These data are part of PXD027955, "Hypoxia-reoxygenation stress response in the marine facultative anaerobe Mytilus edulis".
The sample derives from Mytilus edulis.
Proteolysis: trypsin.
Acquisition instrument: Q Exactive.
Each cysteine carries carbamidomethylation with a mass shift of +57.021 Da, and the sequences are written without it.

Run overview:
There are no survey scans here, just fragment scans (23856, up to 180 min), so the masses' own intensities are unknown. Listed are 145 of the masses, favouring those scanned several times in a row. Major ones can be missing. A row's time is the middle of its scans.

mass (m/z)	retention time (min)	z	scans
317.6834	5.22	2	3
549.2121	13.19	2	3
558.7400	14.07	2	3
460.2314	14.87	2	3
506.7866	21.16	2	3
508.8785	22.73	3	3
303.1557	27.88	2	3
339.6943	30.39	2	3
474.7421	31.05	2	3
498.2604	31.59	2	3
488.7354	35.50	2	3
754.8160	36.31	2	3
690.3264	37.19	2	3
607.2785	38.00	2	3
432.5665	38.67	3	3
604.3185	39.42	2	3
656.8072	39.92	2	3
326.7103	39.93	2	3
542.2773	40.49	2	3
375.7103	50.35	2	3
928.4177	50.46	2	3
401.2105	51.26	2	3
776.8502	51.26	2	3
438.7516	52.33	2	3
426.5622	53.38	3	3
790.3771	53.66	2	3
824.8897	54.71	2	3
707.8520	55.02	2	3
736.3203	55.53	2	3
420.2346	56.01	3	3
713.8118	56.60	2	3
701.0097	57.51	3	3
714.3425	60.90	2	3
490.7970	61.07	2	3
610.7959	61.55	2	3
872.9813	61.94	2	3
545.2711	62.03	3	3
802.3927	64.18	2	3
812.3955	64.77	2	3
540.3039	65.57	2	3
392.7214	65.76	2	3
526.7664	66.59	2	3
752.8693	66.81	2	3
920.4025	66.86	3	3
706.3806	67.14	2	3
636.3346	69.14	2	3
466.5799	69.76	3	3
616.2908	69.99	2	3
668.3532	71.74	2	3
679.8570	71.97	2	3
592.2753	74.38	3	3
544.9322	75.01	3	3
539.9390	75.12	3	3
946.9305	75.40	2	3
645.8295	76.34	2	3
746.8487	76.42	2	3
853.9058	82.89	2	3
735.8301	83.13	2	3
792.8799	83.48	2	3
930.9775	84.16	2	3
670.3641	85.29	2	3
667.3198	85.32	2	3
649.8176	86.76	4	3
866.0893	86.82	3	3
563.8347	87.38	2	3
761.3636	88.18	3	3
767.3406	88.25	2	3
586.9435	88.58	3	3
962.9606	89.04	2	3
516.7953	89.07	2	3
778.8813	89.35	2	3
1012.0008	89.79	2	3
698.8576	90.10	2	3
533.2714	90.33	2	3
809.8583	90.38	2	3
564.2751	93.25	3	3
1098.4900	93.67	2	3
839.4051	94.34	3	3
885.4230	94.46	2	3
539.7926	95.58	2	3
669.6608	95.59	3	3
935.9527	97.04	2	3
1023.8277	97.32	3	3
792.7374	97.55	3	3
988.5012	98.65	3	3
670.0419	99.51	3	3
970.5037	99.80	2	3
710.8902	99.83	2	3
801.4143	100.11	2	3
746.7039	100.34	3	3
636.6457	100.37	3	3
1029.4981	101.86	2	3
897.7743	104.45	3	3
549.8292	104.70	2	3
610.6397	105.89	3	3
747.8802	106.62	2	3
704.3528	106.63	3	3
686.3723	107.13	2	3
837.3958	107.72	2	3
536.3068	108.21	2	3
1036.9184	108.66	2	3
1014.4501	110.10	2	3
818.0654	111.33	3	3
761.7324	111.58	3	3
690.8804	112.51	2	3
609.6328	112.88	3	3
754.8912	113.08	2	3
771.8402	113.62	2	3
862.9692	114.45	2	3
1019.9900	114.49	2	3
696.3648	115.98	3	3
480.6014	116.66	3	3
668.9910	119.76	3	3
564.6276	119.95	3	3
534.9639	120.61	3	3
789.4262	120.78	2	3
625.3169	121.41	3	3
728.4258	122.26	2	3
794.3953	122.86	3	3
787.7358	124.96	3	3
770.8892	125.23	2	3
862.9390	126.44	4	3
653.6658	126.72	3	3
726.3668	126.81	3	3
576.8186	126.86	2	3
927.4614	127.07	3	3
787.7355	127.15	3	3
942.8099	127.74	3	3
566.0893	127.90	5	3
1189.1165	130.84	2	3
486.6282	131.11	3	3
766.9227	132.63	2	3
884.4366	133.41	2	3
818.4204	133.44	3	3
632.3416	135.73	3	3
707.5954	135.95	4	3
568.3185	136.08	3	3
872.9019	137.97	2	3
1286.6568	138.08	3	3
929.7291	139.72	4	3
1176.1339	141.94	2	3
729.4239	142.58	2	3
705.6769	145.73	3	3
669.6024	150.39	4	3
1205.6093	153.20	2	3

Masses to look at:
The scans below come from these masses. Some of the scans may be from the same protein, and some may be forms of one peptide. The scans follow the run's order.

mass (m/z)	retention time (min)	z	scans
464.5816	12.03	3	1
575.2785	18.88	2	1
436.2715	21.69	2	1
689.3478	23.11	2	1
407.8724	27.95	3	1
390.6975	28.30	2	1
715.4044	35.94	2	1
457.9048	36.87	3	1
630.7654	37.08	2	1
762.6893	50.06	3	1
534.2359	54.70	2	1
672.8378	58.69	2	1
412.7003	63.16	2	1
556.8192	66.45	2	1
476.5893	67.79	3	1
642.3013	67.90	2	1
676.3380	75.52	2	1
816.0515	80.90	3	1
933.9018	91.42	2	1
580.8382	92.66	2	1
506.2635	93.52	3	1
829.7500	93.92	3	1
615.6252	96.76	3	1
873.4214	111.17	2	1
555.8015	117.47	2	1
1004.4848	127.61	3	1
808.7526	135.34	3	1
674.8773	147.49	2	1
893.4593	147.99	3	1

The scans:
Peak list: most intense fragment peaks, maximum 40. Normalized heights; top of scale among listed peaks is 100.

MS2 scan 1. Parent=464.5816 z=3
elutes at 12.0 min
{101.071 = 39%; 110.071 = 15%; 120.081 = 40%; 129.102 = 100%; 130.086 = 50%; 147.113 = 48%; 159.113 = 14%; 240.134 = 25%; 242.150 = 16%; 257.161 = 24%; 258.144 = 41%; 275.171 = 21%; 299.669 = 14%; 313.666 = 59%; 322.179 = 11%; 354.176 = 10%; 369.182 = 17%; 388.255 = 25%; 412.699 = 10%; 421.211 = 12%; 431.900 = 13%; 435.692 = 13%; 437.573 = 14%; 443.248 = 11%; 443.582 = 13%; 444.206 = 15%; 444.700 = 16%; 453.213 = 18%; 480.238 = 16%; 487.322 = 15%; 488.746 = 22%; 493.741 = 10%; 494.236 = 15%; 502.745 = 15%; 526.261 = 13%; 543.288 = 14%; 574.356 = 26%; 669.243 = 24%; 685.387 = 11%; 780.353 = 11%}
Putative peptide: KREEM[+15.9949]QSVLQK
P(correct): 0.99
Explained peaks: 101.071 [imm(Q)], 129.102 [y1-H2O], 130.086 [y1-NH3], 147.113 [y1], 257.161 [y2-H2O], 258.144 [y2-NH3], 275.171 [y2], 388.255 [y3], 443.248 [prec-CH4SO³⁺], 443.582 [prec-CH4SO³⁺ 13C], 444.206 [b7-H2O²⁺], 444.700 [b7-NH3²⁺], 453.213 [b7²⁺], 487.322 [y4], 493.741 [b8-H2O²⁺], 494.236 [b8-NH3²⁺], 502.745 [b8²⁺], 526.261 [b4-NH3], 543.288 [b4], 574.356 [y5], 685.387 [y6-NH3]

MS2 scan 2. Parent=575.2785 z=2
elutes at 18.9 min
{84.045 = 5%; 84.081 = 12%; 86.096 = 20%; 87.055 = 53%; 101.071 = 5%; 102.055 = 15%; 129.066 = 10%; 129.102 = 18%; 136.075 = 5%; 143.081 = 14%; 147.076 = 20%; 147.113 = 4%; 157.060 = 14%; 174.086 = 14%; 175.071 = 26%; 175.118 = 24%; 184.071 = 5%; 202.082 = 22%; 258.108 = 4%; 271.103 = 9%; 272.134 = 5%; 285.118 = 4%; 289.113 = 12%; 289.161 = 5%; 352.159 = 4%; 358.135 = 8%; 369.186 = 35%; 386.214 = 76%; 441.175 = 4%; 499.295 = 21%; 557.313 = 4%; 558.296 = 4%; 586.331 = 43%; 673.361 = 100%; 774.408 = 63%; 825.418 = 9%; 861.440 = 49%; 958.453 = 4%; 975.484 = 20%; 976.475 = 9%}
Putative peptide: SSNSTSSLPNR
P(correct): 0.99
Explained peaks: 86.096 [imm(L/I)], 87.055 [imm(N)], 147.076 [a2], 157.060 [b2-H2O], 174.086 [int SN-CO], 175.071 [b2], 175.118 [y1], 184.071 [int SN-H2O], 202.082 [int SN], 271.103 [b3-H2O], 272.134 [y2-NH3], 289.113 [b3], 289.161 [y2], 358.135 [b4-H2O], 369.186 [y3-NH3], 386.214 [y3], 499.295 [y4], 586.331 [y5], 673.361 [y6], 774.408 [y7], 861.440 [y8], 958.453 [y9-NH3], 975.484 [y9]

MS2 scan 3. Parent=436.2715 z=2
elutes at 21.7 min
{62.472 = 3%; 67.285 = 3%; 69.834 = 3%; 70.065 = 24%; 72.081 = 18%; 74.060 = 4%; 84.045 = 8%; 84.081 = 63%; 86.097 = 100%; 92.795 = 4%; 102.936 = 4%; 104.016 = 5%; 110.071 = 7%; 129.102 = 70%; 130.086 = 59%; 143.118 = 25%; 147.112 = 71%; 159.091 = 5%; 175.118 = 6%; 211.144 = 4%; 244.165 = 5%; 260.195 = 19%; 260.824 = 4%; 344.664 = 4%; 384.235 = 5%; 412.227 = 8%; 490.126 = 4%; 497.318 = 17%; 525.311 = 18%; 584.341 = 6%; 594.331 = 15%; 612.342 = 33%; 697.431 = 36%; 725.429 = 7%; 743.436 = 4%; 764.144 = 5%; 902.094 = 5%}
Putative peptide: KPIWSIK
P(correct): 0.60
Close rivals: RPTGISLK, 0.20
Explained peaks for the first candidate: 70.065 [imm(P)], 84.081 [imm(K-NH3)], 86.097 [imm(L/I)], 129.102 [y1-H2O], 130.086 [y1-NH3], 147.112 [y1], 159.091 [imm(W)], 211.144 [int PI], 260.195 [y2], 497.318 [a4], 525.311 [b4], 594.331 [b5-H2O], 612.342 [b5], 697.431 [a6], 725.429 [b6], 743.436 [y6]

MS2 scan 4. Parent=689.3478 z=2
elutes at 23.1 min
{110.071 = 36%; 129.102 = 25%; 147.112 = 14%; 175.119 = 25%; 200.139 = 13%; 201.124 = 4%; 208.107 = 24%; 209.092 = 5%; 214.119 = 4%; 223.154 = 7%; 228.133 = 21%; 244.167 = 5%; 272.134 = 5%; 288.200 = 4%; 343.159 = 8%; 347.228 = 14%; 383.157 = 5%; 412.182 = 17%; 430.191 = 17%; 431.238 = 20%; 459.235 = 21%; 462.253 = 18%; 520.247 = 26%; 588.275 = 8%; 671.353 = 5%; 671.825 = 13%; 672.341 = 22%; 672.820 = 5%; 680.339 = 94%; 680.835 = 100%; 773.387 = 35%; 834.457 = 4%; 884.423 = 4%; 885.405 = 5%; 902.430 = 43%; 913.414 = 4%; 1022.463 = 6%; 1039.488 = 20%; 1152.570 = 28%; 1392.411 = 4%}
Putative peptide: QPLHENQELNR
P(correct): 0.99
Explained peaks: 110.071 [imm(H)], 175.119 [y1], 200.139 [int LN-CO], 208.107 [b2-H2O], 209.092 [b2-NH3], 228.133 [int LN], 272.134 [y2-NH3], 459.235 [b4-NH3], 520.247 [y8²⁺], 588.275 [b5-NH3], 680.339 [prec-H2O²⁺], 680.835 [prec-NH3²⁺], 773.387 [y6], 884.423 [y7-H2O], 885.405 [y7-NH3], 902.430 [y7], 1022.463 [y8-NH3], 1039.488 [y8], 1152.570 [y9]

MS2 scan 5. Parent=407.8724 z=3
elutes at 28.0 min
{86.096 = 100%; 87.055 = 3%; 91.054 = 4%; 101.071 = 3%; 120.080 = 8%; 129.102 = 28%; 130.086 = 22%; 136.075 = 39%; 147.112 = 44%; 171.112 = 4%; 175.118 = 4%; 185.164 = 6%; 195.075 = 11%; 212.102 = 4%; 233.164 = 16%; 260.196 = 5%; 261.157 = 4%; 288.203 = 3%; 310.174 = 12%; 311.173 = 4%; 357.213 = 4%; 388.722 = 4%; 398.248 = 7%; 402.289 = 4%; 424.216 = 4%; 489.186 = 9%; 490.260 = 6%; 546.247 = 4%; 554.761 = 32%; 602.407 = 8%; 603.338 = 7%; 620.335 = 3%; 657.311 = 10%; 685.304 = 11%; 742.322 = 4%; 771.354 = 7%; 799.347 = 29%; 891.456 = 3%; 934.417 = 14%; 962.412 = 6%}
Putative peptide: IGCDRPVNYK
P(correct): 0.99
Explained peaks: 86.096 [imm(L/I)], 87.055 [imm(N)], 129.102 [y1-H2O], 130.086 [y1-NH3], 136.075 [imm(Y)], 147.112 [y1], 171.112 [b2], 310.174 [y2], 388.722 [y6²⁺], 424.216 [y3], 489.186 [int GCDR], 546.247 [y9-NH3²⁺], 554.761 [y9²⁺], 620.335 [y5], 891.456 [y7]

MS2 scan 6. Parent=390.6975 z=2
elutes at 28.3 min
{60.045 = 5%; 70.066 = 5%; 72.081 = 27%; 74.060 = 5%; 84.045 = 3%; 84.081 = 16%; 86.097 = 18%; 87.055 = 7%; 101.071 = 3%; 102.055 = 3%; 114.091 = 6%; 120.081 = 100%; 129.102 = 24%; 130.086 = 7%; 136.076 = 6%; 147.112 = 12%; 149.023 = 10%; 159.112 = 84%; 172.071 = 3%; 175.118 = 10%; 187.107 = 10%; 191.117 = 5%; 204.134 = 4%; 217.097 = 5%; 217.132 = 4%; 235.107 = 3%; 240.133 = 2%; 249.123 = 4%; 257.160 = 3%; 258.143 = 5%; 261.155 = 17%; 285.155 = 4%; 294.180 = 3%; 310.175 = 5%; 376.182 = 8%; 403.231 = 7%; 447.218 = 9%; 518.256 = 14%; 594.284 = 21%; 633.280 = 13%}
Putative peptide: SVFADGGK
P(correct): 0.99
Explained peaks: 60.045 [a1], 72.081 [imm(V)], 84.081 [imm(K-NH3)], 120.081 [imm(F)], 129.102 [y1-H2O], 130.086 [y1-NH3], 147.112 [y1], 159.112 [a2], 187.107 [b2], 204.134 [y2], 261.155 [y3], 376.182 [y4], 447.218 [y5], 594.284 [y6]

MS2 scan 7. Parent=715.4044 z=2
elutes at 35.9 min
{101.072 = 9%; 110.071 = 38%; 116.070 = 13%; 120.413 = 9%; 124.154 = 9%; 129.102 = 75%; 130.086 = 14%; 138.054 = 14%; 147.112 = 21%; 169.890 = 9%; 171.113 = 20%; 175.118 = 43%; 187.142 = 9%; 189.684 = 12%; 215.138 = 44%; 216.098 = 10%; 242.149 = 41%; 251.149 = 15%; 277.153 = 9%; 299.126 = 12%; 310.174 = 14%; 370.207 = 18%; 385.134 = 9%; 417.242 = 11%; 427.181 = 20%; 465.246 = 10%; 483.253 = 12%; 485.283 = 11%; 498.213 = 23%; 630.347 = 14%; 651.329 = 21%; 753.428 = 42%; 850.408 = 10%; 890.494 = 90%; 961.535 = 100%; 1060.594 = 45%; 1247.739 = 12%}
Putative peptide: VAAQVAHSALGLHR
P(correct): 0.99
Explained peaks: 101.072 [imm(Q)], 110.071 [imm(H)], 171.113 [b2], 175.118 [y1], 242.149 [b3], 251.149 [int LH], 370.207 [b4], 630.347 [y12²⁺], 753.428 [y7], 890.494 [y8], 961.535 [y9], 1060.594 [y10]

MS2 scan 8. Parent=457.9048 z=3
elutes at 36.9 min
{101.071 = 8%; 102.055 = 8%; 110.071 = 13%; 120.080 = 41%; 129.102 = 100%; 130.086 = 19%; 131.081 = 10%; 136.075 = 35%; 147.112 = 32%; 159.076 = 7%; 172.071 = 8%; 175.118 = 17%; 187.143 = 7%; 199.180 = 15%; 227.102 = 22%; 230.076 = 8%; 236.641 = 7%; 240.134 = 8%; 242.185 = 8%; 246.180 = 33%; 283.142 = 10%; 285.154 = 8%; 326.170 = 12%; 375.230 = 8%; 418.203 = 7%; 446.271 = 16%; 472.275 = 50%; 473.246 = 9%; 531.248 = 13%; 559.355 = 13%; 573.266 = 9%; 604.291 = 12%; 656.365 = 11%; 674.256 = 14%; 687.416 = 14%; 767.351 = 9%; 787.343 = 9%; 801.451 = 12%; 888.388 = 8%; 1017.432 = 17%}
Putative peptide: ILKEGDEDPEVK
P(correct): 0.99
Explained peaks: 102.055 [imm(E)], 129.102 [y1-H2O], 130.086 [y1-NH3], 147.112 [y1], 199.180 [a2], 236.641 [y4²⁺], 246.180 [y2], 326.170 [int PEV], 472.275 [y4], 573.266 [y10²⁺], 604.291 [b11-H2O²⁺], 656.365 [b6], 888.388 [y8], 1017.432 [y9]

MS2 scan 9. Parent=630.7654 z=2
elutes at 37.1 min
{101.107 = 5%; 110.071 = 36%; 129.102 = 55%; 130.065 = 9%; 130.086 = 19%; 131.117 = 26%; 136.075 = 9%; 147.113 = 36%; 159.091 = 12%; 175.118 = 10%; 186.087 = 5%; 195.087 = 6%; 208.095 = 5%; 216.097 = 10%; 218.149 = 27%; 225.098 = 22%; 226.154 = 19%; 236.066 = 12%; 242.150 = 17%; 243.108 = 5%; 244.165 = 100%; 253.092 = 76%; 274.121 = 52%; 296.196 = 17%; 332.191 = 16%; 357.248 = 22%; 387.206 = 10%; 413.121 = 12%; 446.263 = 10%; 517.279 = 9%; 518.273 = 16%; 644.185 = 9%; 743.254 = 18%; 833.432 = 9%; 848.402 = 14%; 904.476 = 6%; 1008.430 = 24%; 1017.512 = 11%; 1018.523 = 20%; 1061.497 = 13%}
Putative peptide: DHCACVWNAK
P(correct): 0.99
Explained peaks: 101.107 [imm(K)], 110.071 [imm(H)], 129.102 [y1-H2O], 130.086 [y1-NH3], 147.113 [y1], 159.091 [imm(W)], 186.087 [int NA], 218.149 [y2], 225.098 [a2], 253.092 [b2], 332.191 [y3], 413.121 [b3], 518.273 [y4], 644.185 [b5], 743.254 [b6], 848.402 [y7], 1008.430 [y8]

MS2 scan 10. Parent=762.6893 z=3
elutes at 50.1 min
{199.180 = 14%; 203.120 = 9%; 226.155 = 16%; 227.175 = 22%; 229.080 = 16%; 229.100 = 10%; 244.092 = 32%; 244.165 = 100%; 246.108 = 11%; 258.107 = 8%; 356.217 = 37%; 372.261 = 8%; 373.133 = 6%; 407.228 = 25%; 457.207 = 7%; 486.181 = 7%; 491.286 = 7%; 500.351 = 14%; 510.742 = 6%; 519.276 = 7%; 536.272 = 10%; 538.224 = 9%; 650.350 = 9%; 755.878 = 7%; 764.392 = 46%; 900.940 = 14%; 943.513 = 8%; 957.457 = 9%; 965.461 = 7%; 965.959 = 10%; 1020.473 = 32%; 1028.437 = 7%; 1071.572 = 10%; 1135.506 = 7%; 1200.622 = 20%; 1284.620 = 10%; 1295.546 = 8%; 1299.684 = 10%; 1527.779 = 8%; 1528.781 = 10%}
Putative peptide: [+42.0106]-ADQEGSEPMVEQDNVDKKPK
P(correct): 0.99
Explained peaks: 226.155 [y2-H2O], 229.080 [b2], 229.100 [int PM], 244.092 [int DQ], 244.165 [y2], 258.107 [int QE], 372.261 [y3], 373.133 [int DQE], 457.207 [int EPMV], 486.181 [b4], 500.351 [y4], 650.350 [y11²⁺], 755.878 [y13-NH3²⁺], 764.392 [y13²⁺], 900.940 [y16²⁺], 943.513 [y8], 965.461 [y17²⁺], 965.959 [y17²⁺ 13C], 1020.473 [y18-H2O²⁺], 1071.572 [y9], 1200.622 [y10], 1299.684 [y11], 1527.779 [y13], 1528.781 [y13 13C]

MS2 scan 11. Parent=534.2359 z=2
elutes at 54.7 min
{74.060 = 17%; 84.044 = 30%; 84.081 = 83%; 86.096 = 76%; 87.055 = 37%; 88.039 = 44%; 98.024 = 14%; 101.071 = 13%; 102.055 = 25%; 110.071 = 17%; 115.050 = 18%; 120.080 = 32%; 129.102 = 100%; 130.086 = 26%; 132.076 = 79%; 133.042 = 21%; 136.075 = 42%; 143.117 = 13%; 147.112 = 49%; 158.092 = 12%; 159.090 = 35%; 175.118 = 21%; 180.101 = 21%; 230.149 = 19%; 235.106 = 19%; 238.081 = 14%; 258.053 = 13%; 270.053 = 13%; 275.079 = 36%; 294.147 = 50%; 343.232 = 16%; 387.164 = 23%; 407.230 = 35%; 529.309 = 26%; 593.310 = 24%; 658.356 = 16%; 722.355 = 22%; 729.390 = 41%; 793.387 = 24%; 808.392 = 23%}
Putative peptide: NCAEWLM[+15.9949]K
P(correct): 0.99
Explained peaks: 84.044 [imm(E-H2O)], 84.081 [imm(K-NH3)], 86.096 [imm(L/I)], 87.055 [a1], 102.055 [imm(E)], 129.102 [y1-H2O], 130.086 [y1-NH3], 133.042 [imm(C(cam))], 147.112 [y1], 159.090 [imm(W)], 230.149 [y2-CH4SO], 258.053 [b2-NH3], 275.079 [b2], 294.147 [y2], 343.232 [y3-CH4SO], 387.164 [int AEW], 407.230 [y3], 529.309 [y4-CH4SO], 593.310 [y4], 658.356 [y5-CH4SO], 722.355 [y5], 729.390 [y6-CH4SO], 793.387 [y6]

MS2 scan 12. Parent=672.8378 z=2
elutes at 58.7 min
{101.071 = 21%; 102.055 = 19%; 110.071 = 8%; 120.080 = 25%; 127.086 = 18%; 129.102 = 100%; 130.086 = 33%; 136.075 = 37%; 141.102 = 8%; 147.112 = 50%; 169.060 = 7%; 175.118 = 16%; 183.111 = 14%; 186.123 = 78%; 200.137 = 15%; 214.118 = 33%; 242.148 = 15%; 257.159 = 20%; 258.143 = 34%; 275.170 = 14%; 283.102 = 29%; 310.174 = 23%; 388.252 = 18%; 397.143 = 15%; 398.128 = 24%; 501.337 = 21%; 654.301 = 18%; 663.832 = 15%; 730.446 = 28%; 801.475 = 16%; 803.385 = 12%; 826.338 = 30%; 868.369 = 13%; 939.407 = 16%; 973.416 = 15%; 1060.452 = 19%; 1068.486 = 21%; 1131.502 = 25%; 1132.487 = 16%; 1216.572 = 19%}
Putative peptide: QGNDEATQLLQK
P(correct): 0.99
Explained peaks: 101.071 [a1], 102.055 [imm(E)], 129.102 [y1-H2O], 130.086 [y1-NH3], 147.112 [y1], 169.060 [b2-NH3], 257.159 [y2-H2O], 258.143 [y2-NH3], 275.170 [y2], 283.102 [b3-NH3], 388.252 [y3], 397.143 [b4-H2O], 398.128 [b4-NH3], 501.337 [y4], 663.832 [prec-H2O²⁺], 730.446 [y6], 801.475 [y7], 826.338 [b8-H2O], 939.407 [b9-H2O]

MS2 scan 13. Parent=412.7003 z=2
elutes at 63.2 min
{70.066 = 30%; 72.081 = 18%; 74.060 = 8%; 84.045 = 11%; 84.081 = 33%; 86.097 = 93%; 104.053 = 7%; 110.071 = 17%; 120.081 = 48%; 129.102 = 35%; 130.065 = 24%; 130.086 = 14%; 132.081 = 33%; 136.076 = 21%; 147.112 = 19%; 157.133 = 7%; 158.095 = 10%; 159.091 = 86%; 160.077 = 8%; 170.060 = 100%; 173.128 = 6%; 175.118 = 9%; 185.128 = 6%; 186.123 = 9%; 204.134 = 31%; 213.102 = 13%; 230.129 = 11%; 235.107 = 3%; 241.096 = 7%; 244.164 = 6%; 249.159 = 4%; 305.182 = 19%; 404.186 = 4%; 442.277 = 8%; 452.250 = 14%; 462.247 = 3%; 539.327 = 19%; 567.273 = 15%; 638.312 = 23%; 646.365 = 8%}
Putative peptide: WADFTGK
P(correct): 0.99
Explained peaks: 74.060 [imm(T)], 84.081 [imm(K-NH3)], 120.081 [imm(F)], 129.102 [y1-H2O], 130.086 [y1-NH3], 147.112 [y1], 159.091 [imm(W)], 186.123 [y2-H2O], 204.134 [y2], 230.129 [a2], 305.182 [y3], 404.186 [prec-NH3²⁺], 452.250 [y4], 567.273 [y5], 638.312 [y6]

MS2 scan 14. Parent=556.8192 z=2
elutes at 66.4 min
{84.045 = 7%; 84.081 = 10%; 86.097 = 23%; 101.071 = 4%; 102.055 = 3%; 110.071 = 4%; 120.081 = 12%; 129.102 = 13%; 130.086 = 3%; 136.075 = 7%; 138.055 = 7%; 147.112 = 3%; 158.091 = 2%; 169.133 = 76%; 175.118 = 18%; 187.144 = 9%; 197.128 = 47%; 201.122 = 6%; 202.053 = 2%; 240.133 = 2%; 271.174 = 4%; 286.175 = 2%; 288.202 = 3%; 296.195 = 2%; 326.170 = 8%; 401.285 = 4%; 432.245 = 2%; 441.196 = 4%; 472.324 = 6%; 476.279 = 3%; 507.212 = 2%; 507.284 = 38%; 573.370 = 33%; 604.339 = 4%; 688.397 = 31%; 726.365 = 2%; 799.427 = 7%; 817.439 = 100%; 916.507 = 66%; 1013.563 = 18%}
Putative peptide: VPVEDTALIR
P(correct): 0.99
Explained peaks: 84.045 [imm(E-H2O)], 86.097 [imm(L/I)], 102.055 [imm(E)], 158.091 [y1-NH3], 169.133 [a2], 175.118 [y1], 197.128 [b2], 271.174 [y2-NH3], 286.175 [int TAL], 288.202 [y2], 296.195 [b3], 326.170 [int PVE], 401.285 [y3], 441.196 [int PVED], 472.324 [y4], 507.284 [y9²⁺], 573.370 [y5], 688.397 [y6], 799.427 [y7-H2O], 817.439 [y7], 916.507 [y8], 1013.563 [y9]

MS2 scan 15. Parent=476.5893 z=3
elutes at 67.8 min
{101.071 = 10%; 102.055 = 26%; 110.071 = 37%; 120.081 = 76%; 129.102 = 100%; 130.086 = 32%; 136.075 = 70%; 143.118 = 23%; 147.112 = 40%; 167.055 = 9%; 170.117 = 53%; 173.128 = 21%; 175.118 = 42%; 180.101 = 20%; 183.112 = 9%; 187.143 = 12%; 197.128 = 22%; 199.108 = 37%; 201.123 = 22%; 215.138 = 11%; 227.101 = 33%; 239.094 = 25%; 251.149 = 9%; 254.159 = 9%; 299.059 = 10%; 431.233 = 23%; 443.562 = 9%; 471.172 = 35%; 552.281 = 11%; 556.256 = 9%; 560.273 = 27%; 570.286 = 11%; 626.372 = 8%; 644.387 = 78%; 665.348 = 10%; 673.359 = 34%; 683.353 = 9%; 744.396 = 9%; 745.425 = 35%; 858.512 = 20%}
Putative peptide: VPEEDLTPRPFK
P(correct): 0.90
Explained peaks: 102.055 [imm(E)], 120.081 [imm(F)], 129.102 [y1-H2O], 130.086 [y1-NH3], 147.112 [y1], 197.128 [b2], 443.562 [y11³⁺], 471.172 [int PEED], 644.387 [y5], 858.512 [y7]
Another precursor seems to contribute: QLAEQIALEQQR (3+), giving 175.118 [y1], 431.233 [y3], 560.273 [y4], 570.286 [b5], 673.359 [y5], 744.396 [y6]

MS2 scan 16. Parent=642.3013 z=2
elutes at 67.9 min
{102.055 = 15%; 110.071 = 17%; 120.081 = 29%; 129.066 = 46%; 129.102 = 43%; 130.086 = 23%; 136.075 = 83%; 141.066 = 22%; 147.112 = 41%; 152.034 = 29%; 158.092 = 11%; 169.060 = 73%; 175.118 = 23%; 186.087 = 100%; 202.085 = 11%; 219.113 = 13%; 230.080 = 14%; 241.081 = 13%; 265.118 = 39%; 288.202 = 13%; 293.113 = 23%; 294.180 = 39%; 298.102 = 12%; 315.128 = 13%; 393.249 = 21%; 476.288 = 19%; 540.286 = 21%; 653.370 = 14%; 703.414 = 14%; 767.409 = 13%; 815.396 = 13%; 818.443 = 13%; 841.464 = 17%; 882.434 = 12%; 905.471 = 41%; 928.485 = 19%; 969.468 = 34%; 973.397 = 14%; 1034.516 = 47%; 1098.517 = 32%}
Putative peptide: GQESDNLM[+15.9949]VFK
P(correct): 0.99
Explained peaks: 102.055 [imm(E)], 120.081 [imm(F)], 129.102 [y1-H2O], 130.086 [y1-NH3], 147.112 [y1], 158.092 [a2], 169.060 [b2-NH3], 186.087 [b2], 294.180 [y2], 298.102 [b3-NH3], 315.128 [b3], 393.249 [y3], 476.288 [y4-CH4SO], 540.286 [y4], 653.370 [y5], 703.414 [y6-CH4SO], 767.409 [y6], 818.443 [y7-CH4SO], 882.434 [y7], 905.471 [y8-CH4SO], 969.468 [y8], 973.397 [b9-NH3], 1034.516 [y9-CH4SO], 1098.517 [y9]

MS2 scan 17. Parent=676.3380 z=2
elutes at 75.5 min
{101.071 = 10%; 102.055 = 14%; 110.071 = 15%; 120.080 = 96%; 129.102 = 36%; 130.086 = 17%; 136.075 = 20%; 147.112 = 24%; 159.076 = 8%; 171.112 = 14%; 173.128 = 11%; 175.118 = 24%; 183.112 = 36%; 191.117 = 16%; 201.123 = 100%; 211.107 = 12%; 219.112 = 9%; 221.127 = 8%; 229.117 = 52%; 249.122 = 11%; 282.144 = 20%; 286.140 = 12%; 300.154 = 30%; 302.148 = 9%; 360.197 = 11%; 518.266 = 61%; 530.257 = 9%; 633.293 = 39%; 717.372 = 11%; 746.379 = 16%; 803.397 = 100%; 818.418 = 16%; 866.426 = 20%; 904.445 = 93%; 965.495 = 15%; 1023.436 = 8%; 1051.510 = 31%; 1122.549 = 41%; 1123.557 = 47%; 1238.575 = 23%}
Putative peptide: IGDSINETEFVK
P(correct): 0.90
Explained peaks: 102.055 [imm(E)], 120.080 [imm(F)], 129.102 [y1-H2O], 130.086 [y1-NH3], 147.112 [y1], 171.112 [b2], 286.140 [b3], 866.426 [y7], 1238.575 [y11]
Another precursor seems to contribute: EVAFTGLDSAGQR (2+), giving 175.118 [y1], 229.117 [b2], 300.154 [b3], 360.197 [y3], 518.266 [y5], 633.293 [y6], 746.379 [y7], 803.397 [y8], 904.445 [y9], 1051.510 [y10], 1122.549 [y11]

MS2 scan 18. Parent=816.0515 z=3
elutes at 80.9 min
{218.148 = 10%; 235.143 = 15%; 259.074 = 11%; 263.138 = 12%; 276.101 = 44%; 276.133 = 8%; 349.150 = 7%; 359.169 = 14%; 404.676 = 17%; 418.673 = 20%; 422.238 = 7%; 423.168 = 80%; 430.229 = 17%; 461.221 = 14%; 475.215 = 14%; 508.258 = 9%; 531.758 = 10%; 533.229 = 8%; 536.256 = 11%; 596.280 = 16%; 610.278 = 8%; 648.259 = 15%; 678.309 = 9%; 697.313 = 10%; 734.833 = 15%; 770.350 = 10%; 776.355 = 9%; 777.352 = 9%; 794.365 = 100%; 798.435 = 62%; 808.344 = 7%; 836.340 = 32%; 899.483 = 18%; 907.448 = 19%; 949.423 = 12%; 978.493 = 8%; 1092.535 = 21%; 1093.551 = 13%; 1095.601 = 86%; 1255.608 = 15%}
Putative peptide: FQGHDNHILEYNALPSSNFDK
P(correct): 0.99
Explained peaks: 276.133 [b2], 349.150 [int YNA], 418.673 [b7²⁺], 475.215 [b8²⁺], 531.758 [b9²⁺], 596.280 [b10²⁺], 610.278 [y5], 648.259 [int PSSNFD], 697.313 [y6], 734.833 [b12²⁺], 770.350 [b13²⁺], 776.355 [y7-H2O], 777.352 [y7-H2O 13C], 794.365 [y7], 808.344 [a7], 836.340 [b7], 907.448 [y8], 949.423 [b8], 978.493 [y9], 1092.535 [y10]

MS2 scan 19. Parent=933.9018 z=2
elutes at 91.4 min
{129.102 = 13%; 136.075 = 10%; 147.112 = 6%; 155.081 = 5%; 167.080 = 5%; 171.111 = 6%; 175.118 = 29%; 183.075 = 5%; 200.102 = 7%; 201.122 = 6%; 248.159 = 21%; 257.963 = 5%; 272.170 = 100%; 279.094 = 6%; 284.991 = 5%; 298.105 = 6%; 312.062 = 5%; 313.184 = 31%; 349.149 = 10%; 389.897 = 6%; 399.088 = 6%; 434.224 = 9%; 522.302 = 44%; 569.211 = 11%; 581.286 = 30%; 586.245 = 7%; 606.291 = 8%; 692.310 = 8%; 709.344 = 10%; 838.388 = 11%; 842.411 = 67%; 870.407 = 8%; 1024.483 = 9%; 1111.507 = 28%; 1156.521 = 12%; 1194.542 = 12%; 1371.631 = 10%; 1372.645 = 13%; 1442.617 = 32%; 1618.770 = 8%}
Putative peptide: YGQM[+15.9949]LM[+15.9949]SWEQFGETK
P(correct): 0.99
Explained peaks: 129.102 [y1-H2O], 136.075 [imm(Y)], 147.112 [y1], 248.159 [y2], 349.149 [b3], 434.224 [y4], 581.286 [y5], 692.310 [y6-NH3], 709.344 [y6], 838.388 [y7], 1024.483 [y8], 1111.507 [y9], 1194.542 [y10-CH4SO], 1371.631 [y11], 1372.645 [y11 13C]

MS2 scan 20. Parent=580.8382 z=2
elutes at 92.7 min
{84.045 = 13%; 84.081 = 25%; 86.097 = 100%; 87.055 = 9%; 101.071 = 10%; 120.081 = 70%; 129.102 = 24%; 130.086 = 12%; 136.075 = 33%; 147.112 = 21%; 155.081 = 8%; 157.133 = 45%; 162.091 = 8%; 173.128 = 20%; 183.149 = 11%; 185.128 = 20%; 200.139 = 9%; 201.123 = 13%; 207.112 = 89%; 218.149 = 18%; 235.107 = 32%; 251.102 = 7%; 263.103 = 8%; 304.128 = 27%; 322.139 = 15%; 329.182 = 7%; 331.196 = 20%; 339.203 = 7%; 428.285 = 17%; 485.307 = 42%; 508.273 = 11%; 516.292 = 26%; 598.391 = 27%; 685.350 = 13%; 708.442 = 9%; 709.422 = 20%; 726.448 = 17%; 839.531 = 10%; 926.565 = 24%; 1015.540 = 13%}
Putative peptide: SFSIQIGPIAK
P(correct): 0.99
Explained peaks: 84.045 [imm(Q-NH3)], 84.081 [imm(K-NH3)], 86.097 [imm(L/I)], 101.071 [imm(Q)], 120.081 [imm(F)], 129.102 [y1-H2O], 130.086 [y1-NH3], 147.112 [y1], 155.081 [int GP], 157.133 [int IA-CO], 185.128 [int IA], 200.139 [y2-H2O], 201.123 [y2-NH3], 207.112 [a2], 218.149 [y2], 235.107 [b2], 304.128 [b3-H2O], 322.139 [b3], 329.182 [int SIQ], 339.203 [int GPIA], 428.285 [y4], 485.307 [y5], 598.391 [y6], 709.422 [y7-NH3], 726.448 [y7], 839.531 [y8], 926.565 [y9]

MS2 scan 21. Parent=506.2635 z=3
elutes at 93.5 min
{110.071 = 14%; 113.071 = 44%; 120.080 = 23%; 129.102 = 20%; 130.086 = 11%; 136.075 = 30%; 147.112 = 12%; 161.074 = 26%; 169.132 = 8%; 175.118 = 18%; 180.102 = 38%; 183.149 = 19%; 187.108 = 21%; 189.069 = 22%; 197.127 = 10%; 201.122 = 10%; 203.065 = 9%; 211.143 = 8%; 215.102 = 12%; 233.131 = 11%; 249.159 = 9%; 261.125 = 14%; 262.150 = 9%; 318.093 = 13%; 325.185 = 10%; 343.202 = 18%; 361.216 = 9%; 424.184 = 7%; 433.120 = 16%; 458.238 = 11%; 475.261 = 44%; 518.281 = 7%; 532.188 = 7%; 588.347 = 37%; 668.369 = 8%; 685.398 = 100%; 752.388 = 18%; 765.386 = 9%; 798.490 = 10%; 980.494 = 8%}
Putative peptide: LM[+15.9949]IYDLPHLEEK
P(correct): 0.90
Explained peaks: 110.071 [imm(H)], 129.102 [y1-H2O], 130.086 [y1-NH3], 136.075 [imm(Y)], 147.112 [y1], 197.127 [b2-CH4SO], 233.131 [a2], 261.125 [b2], 518.281 [y4], 752.388 [y6], 765.386 [b6], 980.494 [y8]

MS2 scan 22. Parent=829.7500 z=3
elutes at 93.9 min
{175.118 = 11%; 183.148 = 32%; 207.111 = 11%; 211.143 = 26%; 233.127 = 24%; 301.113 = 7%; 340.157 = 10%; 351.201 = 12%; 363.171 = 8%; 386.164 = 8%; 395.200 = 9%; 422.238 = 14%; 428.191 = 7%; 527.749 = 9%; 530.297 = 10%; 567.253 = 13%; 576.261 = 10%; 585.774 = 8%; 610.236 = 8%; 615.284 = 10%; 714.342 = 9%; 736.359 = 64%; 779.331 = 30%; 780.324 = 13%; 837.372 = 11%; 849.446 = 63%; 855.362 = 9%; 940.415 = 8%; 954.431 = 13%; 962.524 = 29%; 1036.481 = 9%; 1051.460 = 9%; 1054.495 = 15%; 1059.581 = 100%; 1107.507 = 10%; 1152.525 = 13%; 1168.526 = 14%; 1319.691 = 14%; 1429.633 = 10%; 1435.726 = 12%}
Putative peptide: NPQYQSHVVDPYPIIGEQAFGK
P(correct): 0.90
Explained peaks: 183.148 [int PI-CO], 211.143 [int PI], 340.157 [b3], 351.201 [y3], 386.164 [int GEQA], 422.238 [y4], 428.191 [b7²⁺], 530.297 [y10²⁺], 576.261 [b10-NH3²⁺], 736.359 [y7], 837.372 [b7-H2O], 849.446 [y8], 855.362 [b7], 954.431 [b8], 962.524 [y9], 1036.481 [b9-NH3], 1059.581 [y10], 1168.526 [b10], 1319.691 [y12]

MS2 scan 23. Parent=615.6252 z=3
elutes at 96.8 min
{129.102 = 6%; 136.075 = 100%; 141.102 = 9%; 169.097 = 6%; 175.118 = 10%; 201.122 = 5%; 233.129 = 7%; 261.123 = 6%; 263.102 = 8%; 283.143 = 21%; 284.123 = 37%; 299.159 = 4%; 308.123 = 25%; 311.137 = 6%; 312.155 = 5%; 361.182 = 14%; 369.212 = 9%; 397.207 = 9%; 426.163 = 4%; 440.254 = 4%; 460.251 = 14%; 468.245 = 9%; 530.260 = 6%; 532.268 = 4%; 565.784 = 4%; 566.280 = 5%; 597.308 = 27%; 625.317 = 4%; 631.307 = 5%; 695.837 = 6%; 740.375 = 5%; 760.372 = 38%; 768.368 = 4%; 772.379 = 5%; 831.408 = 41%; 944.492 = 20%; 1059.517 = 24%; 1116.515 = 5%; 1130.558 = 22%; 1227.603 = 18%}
Putative peptide: SGYFYPADLAYHVGER
P(correct): 0.99
Explained peaks: 136.075 [imm(Y)], 141.102 [int PA-CO], 169.097 [int PA], 175.118 [y1], 233.129 [int YP-CO], 261.123 [int YP], 283.143 [int YF-CO], 284.123 [int PAD], 299.159 [y5²⁺], 308.123 [b3], 311.137 [int YF], 361.182 [y3], 397.207 [int PADL], 460.251 [y4], 468.245 [int PADLA], 530.260 [y9²⁺], 565.784 [y10²⁺], 566.280 [y10²⁺ 13C], 597.308 [y5], 631.307 [int PADLAY], 695.837 [y12²⁺], 760.372 [y6], 831.408 [y7], 944.492 [y8], 1059.517 [y9], 1130.558 [y10], 1227.603 [y11]

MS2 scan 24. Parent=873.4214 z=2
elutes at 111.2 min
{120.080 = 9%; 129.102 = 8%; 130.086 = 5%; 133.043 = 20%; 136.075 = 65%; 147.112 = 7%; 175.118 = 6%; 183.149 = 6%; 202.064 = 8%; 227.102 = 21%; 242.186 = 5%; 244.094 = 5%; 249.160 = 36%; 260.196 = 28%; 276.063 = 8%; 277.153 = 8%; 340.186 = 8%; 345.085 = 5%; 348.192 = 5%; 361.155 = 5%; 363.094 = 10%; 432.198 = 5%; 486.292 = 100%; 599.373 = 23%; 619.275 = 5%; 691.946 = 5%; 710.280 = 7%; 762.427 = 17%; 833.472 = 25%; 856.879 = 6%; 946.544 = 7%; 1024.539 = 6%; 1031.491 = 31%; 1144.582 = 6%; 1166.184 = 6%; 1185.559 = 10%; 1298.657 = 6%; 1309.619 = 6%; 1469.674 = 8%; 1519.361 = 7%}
Putative peptide: YLCDSCIAYLPEIK at M+1
P(correct): 0.99
Explained peaks: 129.102 [y1-H2O], 130.086 [y1-NH3], 133.043 [imm(C(cam))], 136.075 [imm(Y)], 147.112 [y1], 227.102 [int PE], 242.186 [y2-H2O], 249.160 [a2], 260.196 [y2], 276.063 [int CD], 277.153 [b2], 340.186 [int LPE], 345.085 [int CDS-H2O], 348.192 [int IAY], 361.155 [int SCI], 363.094 [int CDS], 486.292 [y4], 599.373 [y5], 762.427 [y6], 833.472 [y7], 946.544 [y8]

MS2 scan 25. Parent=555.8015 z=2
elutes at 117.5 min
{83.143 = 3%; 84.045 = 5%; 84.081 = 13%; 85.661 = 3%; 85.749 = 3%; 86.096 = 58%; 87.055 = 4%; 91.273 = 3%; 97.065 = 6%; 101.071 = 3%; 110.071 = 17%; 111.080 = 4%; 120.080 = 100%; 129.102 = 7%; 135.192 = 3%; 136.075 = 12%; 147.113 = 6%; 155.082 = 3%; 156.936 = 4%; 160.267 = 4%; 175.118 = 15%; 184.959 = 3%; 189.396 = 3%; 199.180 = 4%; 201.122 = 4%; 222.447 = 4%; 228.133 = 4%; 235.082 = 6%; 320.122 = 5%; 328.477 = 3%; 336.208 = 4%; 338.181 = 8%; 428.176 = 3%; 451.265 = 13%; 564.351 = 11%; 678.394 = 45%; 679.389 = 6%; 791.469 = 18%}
Putative peptide: GDFLNLIYR
P(correct): 0.99
Explained peaks: 86.096 [imm(L/I)], 87.055 [imm(N)], 120.080 [imm(F)], 136.075 [imm(Y)], 175.118 [y1], 228.133 [int LN], 320.122 [b3], 338.181 [y2], 451.265 [y3], 564.351 [y4], 678.394 [y5], 791.469 [y6]

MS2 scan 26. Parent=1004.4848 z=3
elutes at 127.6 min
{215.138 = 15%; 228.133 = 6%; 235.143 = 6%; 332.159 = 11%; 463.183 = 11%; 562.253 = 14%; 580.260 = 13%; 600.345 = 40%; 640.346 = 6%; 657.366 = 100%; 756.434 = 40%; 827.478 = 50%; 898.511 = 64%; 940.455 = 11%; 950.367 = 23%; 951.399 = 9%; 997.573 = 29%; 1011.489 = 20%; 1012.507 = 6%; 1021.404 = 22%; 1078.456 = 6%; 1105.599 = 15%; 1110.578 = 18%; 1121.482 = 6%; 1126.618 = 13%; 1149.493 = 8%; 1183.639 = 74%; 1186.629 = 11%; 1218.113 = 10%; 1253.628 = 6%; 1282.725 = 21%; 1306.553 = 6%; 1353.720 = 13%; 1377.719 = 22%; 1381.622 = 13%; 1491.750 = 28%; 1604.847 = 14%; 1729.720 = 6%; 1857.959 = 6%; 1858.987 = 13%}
Putative peptide: YDTTVKPPFDCGFEAVGEVAAVGPGASLR at M+1
P(correct): 0.90
Explained peaks: 228.133 [int AVG], 463.183 [b4-H2O], 562.253 [b5-H2O], 580.260 [b5], 600.345 [y6], 640.346 [y7-NH3], 657.366 [y7], 756.434 [y8], 827.478 [y9], 898.511 [y10], 997.573 [y11], 1126.618 [y12], 1183.639 [y13]

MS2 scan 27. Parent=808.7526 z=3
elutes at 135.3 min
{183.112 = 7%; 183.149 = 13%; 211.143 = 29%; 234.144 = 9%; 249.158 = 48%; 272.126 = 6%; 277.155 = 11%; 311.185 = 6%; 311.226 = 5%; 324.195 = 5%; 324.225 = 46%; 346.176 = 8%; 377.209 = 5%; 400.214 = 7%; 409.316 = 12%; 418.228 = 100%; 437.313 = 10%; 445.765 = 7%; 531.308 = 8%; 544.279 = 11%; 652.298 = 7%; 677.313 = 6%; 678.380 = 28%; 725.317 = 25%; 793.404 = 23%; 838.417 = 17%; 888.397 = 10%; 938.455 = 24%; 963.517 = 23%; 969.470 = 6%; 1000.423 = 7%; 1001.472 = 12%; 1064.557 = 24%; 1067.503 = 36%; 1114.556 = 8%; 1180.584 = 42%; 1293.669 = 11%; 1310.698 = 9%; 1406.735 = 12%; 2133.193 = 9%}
Putative peptide: LYSVSEAHNIFVTGLDFLPSSK
P(correct): 0.90
Explained peaks: 234.144 [y2], 249.158 [a2], 272.126 [int PSS], 277.155 [b2], 346.176 [b3-H2O], 400.214 [y4-H2O], 418.228 [y4], 531.308 [y5], 678.380 [y6], 793.404 [y7], 938.455 [b17-H2O²⁺], 963.517 [y9], 1001.472 [b9], 1064.557 [y10], 1114.556 [b10], 1293.669 [y12-NH3], 1310.698 [y12], 1406.735 [y13-NH3]
Another precursor seems to contribute: LPLIIEFTQESAQK (2+), giving 211.143 [b2], 324.225 [b3], 437.313 [b4], 1067.503 [y9], 1180.584 [y10]

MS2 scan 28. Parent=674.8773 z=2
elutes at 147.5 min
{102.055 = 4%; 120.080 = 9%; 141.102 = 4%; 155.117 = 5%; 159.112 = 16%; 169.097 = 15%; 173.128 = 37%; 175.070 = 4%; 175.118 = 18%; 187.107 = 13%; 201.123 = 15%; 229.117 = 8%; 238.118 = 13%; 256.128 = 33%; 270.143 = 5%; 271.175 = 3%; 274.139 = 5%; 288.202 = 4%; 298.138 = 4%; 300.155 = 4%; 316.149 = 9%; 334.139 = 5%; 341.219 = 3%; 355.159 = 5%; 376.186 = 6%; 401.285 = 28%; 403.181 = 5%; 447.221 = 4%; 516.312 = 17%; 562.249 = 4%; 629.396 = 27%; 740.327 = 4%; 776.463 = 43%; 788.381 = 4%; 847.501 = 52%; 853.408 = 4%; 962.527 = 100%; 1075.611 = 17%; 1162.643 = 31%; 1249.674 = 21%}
Putative peptide: VSSIDAFLDLIR
P(correct): 0.99
Explained peaks: 120.080 [imm(F)], 159.112 [a2], 169.097 [b2-H2O], 173.128 [int SI-CO], 175.070 [int SS], 175.118 [y1], 187.107 [b2], 201.123 [int SI], 229.117 [int ID], 256.128 [b3-H2O], 271.175 [y2-NH3], 274.139 [b3], 288.202 [y2], 298.138 [int SID-H2O], 300.155 [int IDA], 316.149 [int SID], 334.139 [int DAF], 376.186 [int FLD], 401.285 [y3], 403.181 [int SSID], 447.221 [int IDAF], 516.312 [y4], 629.396 [y5], 776.463 [y6], 847.501 [y7], 962.527 [y8], 1075.611 [y9], 1162.643 [y10], 1249.674 [y11]

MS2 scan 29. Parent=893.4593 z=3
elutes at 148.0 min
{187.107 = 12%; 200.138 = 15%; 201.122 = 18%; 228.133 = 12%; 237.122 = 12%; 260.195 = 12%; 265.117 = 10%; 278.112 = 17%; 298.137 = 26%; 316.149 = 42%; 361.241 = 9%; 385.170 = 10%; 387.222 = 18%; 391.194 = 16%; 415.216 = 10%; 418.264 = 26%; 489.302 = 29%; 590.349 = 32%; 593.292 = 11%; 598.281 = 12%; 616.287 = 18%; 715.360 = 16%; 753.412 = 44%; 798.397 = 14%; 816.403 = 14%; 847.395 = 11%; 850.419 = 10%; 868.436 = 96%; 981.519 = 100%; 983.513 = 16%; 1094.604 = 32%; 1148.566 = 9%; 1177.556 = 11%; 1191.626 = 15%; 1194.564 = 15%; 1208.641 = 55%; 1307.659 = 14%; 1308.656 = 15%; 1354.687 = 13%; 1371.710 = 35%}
Putative peptide: VTDVSGGVTYTNLYNLLDYTAGTLK
P(correct): 0.99
Explained peaks: 187.107 [int VS], 200.138 [int NL-CO], 201.122 [b2], 228.133 [int NL], 237.122 [int TY-CO], 260.195 [y2], 265.117 [int TY], 278.112 [int YN], 298.137 [b3-H2O], 316.149 [b3], 361.241 [y3], 387.222 [a4], 391.194 [int NLY], 415.216 [b4], 418.264 [y4], 489.302 [y5], 590.349 [y6], 598.281 [b7-H2O], 616.287 [b7], 715.360 [b8], 753.412 [y7], 798.397 [b9-H2O], 816.403 [b9], 850.419 [y8-H2O], 868.436 [y8], 981.519 [y9], 1094.604 [y10], 1191.626 [y11-NH3], 1194.564 [b12], 1208.641 [y11], 1354.687 [y12-NH3], 1371.710 [y12]

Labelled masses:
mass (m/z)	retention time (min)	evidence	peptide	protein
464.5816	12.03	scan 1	KREEM[+15.9949]QSVLQK	Large ribosomal subunit protein eL36 (A0A8S3R313)
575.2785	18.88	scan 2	SSNSTSSLPNR	PpnK (A0A8S3SZP5)
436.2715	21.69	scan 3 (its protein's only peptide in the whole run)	KPIWSIK (uncertain)	Reverse transcriptase domain-containing protein (A0A8S3RN44), if the peptide is right (rests on one peptide)
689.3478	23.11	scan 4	QPLHENQELNR	Uncharacterized protein (A0A8S3UHQ3)
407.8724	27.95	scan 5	IGCDRPVNYK	PTGR3 (A0A8S3PQQ4)
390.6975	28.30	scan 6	SVFADGGK	fatty acid amide hydrolase (A0A8S3QD09)
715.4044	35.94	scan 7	VAAQVAHSALGLHR	peptidyl-tRNA hydrolase (A0A8S3U458)
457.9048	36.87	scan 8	ILKEGDEDPEVK	SLC7A5 (A0A8S3QFK6)
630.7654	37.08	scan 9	DHCACVWNAK	PREB (A0A8S3QFF7)
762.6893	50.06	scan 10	[+42.0106]-ADQEGSEPMVEQDNVDKKPK	Amino acid transporter (A0A8S3VD63)
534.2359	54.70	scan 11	NCAEWLM[+15.9949]K	ATPeF0S (A0A8S3UGF6)
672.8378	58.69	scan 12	QGNDEATQLLQK	WFS1 (A0A8S3UPR6)
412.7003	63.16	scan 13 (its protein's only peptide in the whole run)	WADFTGK	Serine/threonine-protein phosphatase 6 regulatory subunit 1,Serine/threonine-protein phosphatase 6 regulatory subunit 3 (A0A8S3T6W0) (rests on one peptide)
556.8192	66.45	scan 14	VPVEDTALIR	PpnK (A0A8S3SZP5)
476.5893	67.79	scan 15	VPEEDLTPRPFK	Uncharacterized protein (A0A8S3UHQ3)
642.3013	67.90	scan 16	GQESDNLM[+15.9949]VFK	EF-hand domain-containing protein (A0A8S3TB68)
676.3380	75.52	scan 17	IGDSINETEFVK	WFS1 (A0A8S3UPR6)
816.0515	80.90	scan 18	FQGHDNHILEYNALPSSNFDK	ATPeF0S (A0A8S3UGF6)
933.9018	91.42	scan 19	YGQM[+15.9949]LM[+15.9949]SWEQFGETK	peptidyl-tRNA hydrolase (A0A8S3U458)
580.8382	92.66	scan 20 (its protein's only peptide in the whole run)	SFSIQIGPIAK	CAV3 (A0A8S3VEB4) (rests on one peptide)
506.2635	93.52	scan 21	LM[+15.9949]IYDLPHLEEK	a variant or close relative of ATPeF0S (A0A8S3UGF6)
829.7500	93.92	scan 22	NPQYQSHVVDPYPIIGEQAFGK	SLC32A (A0A8S3SLH5)
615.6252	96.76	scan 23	SGYFYPADLAYHVGER	EF-hand domain-containing protein (A0A8S3TB68)
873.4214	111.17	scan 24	YLCDSCIAYLPEIK at M+1	ATPeF0S (A0A8S3UGF6)
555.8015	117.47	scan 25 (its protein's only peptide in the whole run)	GDFLNLIYR	Peptidase M28 domain-containing protein (A0A8S3RFE6) (rests on one peptide)
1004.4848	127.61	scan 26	YDTTVKPPFDCGFEAVGEVAAVGPGASLR at M+1	PTGR3 (A0A8S3PQQ4)
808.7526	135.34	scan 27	LYSVSEAHNIFVTGLDFLPSSK	PREB (A0A8S3QFF7)
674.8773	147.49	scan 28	VSSIDAFLDLIR	Amino acid transporter (A0A8S3VD63)
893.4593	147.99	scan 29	VTDVSGGVTYTNLYNLLDYTAGTLK	fatty acid amide hydrolase (A0A8S3QD09)

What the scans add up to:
- Scans 2 and 14: 2 peptides of PpnK (MEDL_37389, A0A8S3SZP5). These scans cover residues 25-35 and 323-332 of its 419 residues.
- Scans 4 and 15: 2 peptides of Uncharacterized protein (MEDL_57681, A0A8S3UHQ3). These scans cover residues 16-26 and 82-93 of its 166 residues.
- Scans 5 and 26: 2 peptides of PTGR3 (MEDL_757, A0A8S3PQQ4). These scans cover residues 62-90 and 489-498 of its 651 residues.
- Scans 6 and 29: 2 peptides of fatty acid amide hydrolase (MEDL_8387, A0A8S3QD09). These scans cover residues 344-351 and 453-477 of its 548 residues.
- Scans 7 and 19: 2 peptides of peptidyl-tRNA hydrolase (MEDL_49357, A0A8S3U458). These scans cover residues 140-153 and 162-176 of its 239 residues.
- Scans 9 and 27: 2 peptides of PREB (MEDL_9199, A0A8S3QFF7). These scans cover residues 215-224 and 330-351 of its 409 residues.
- Scans 10 and 28: 2 peptides of Amino acid transporter (MEDL_66542, A0A8S3VD63). These scans cover residues 2-21 and 166-177 of its 588 residues.
- Scans 11, 18, 21 and 24: 4 peptides of ATPeF0S (MEDL_53671, A0A8S3UGF6) or of its close relatives.
- Scans 12 and 17: 2 peptides of WFS1 (MEDL_56343, A0A8S3UPR6). These scans cover residues 53-64 and 142-153 of its 638 residues.
- Scans 16 and 23: 2 peptides of EF-hand domain-containing protein (MEDL_43523, A0A8S3TB68). These scans cover residues 110-136 of its 171 residues.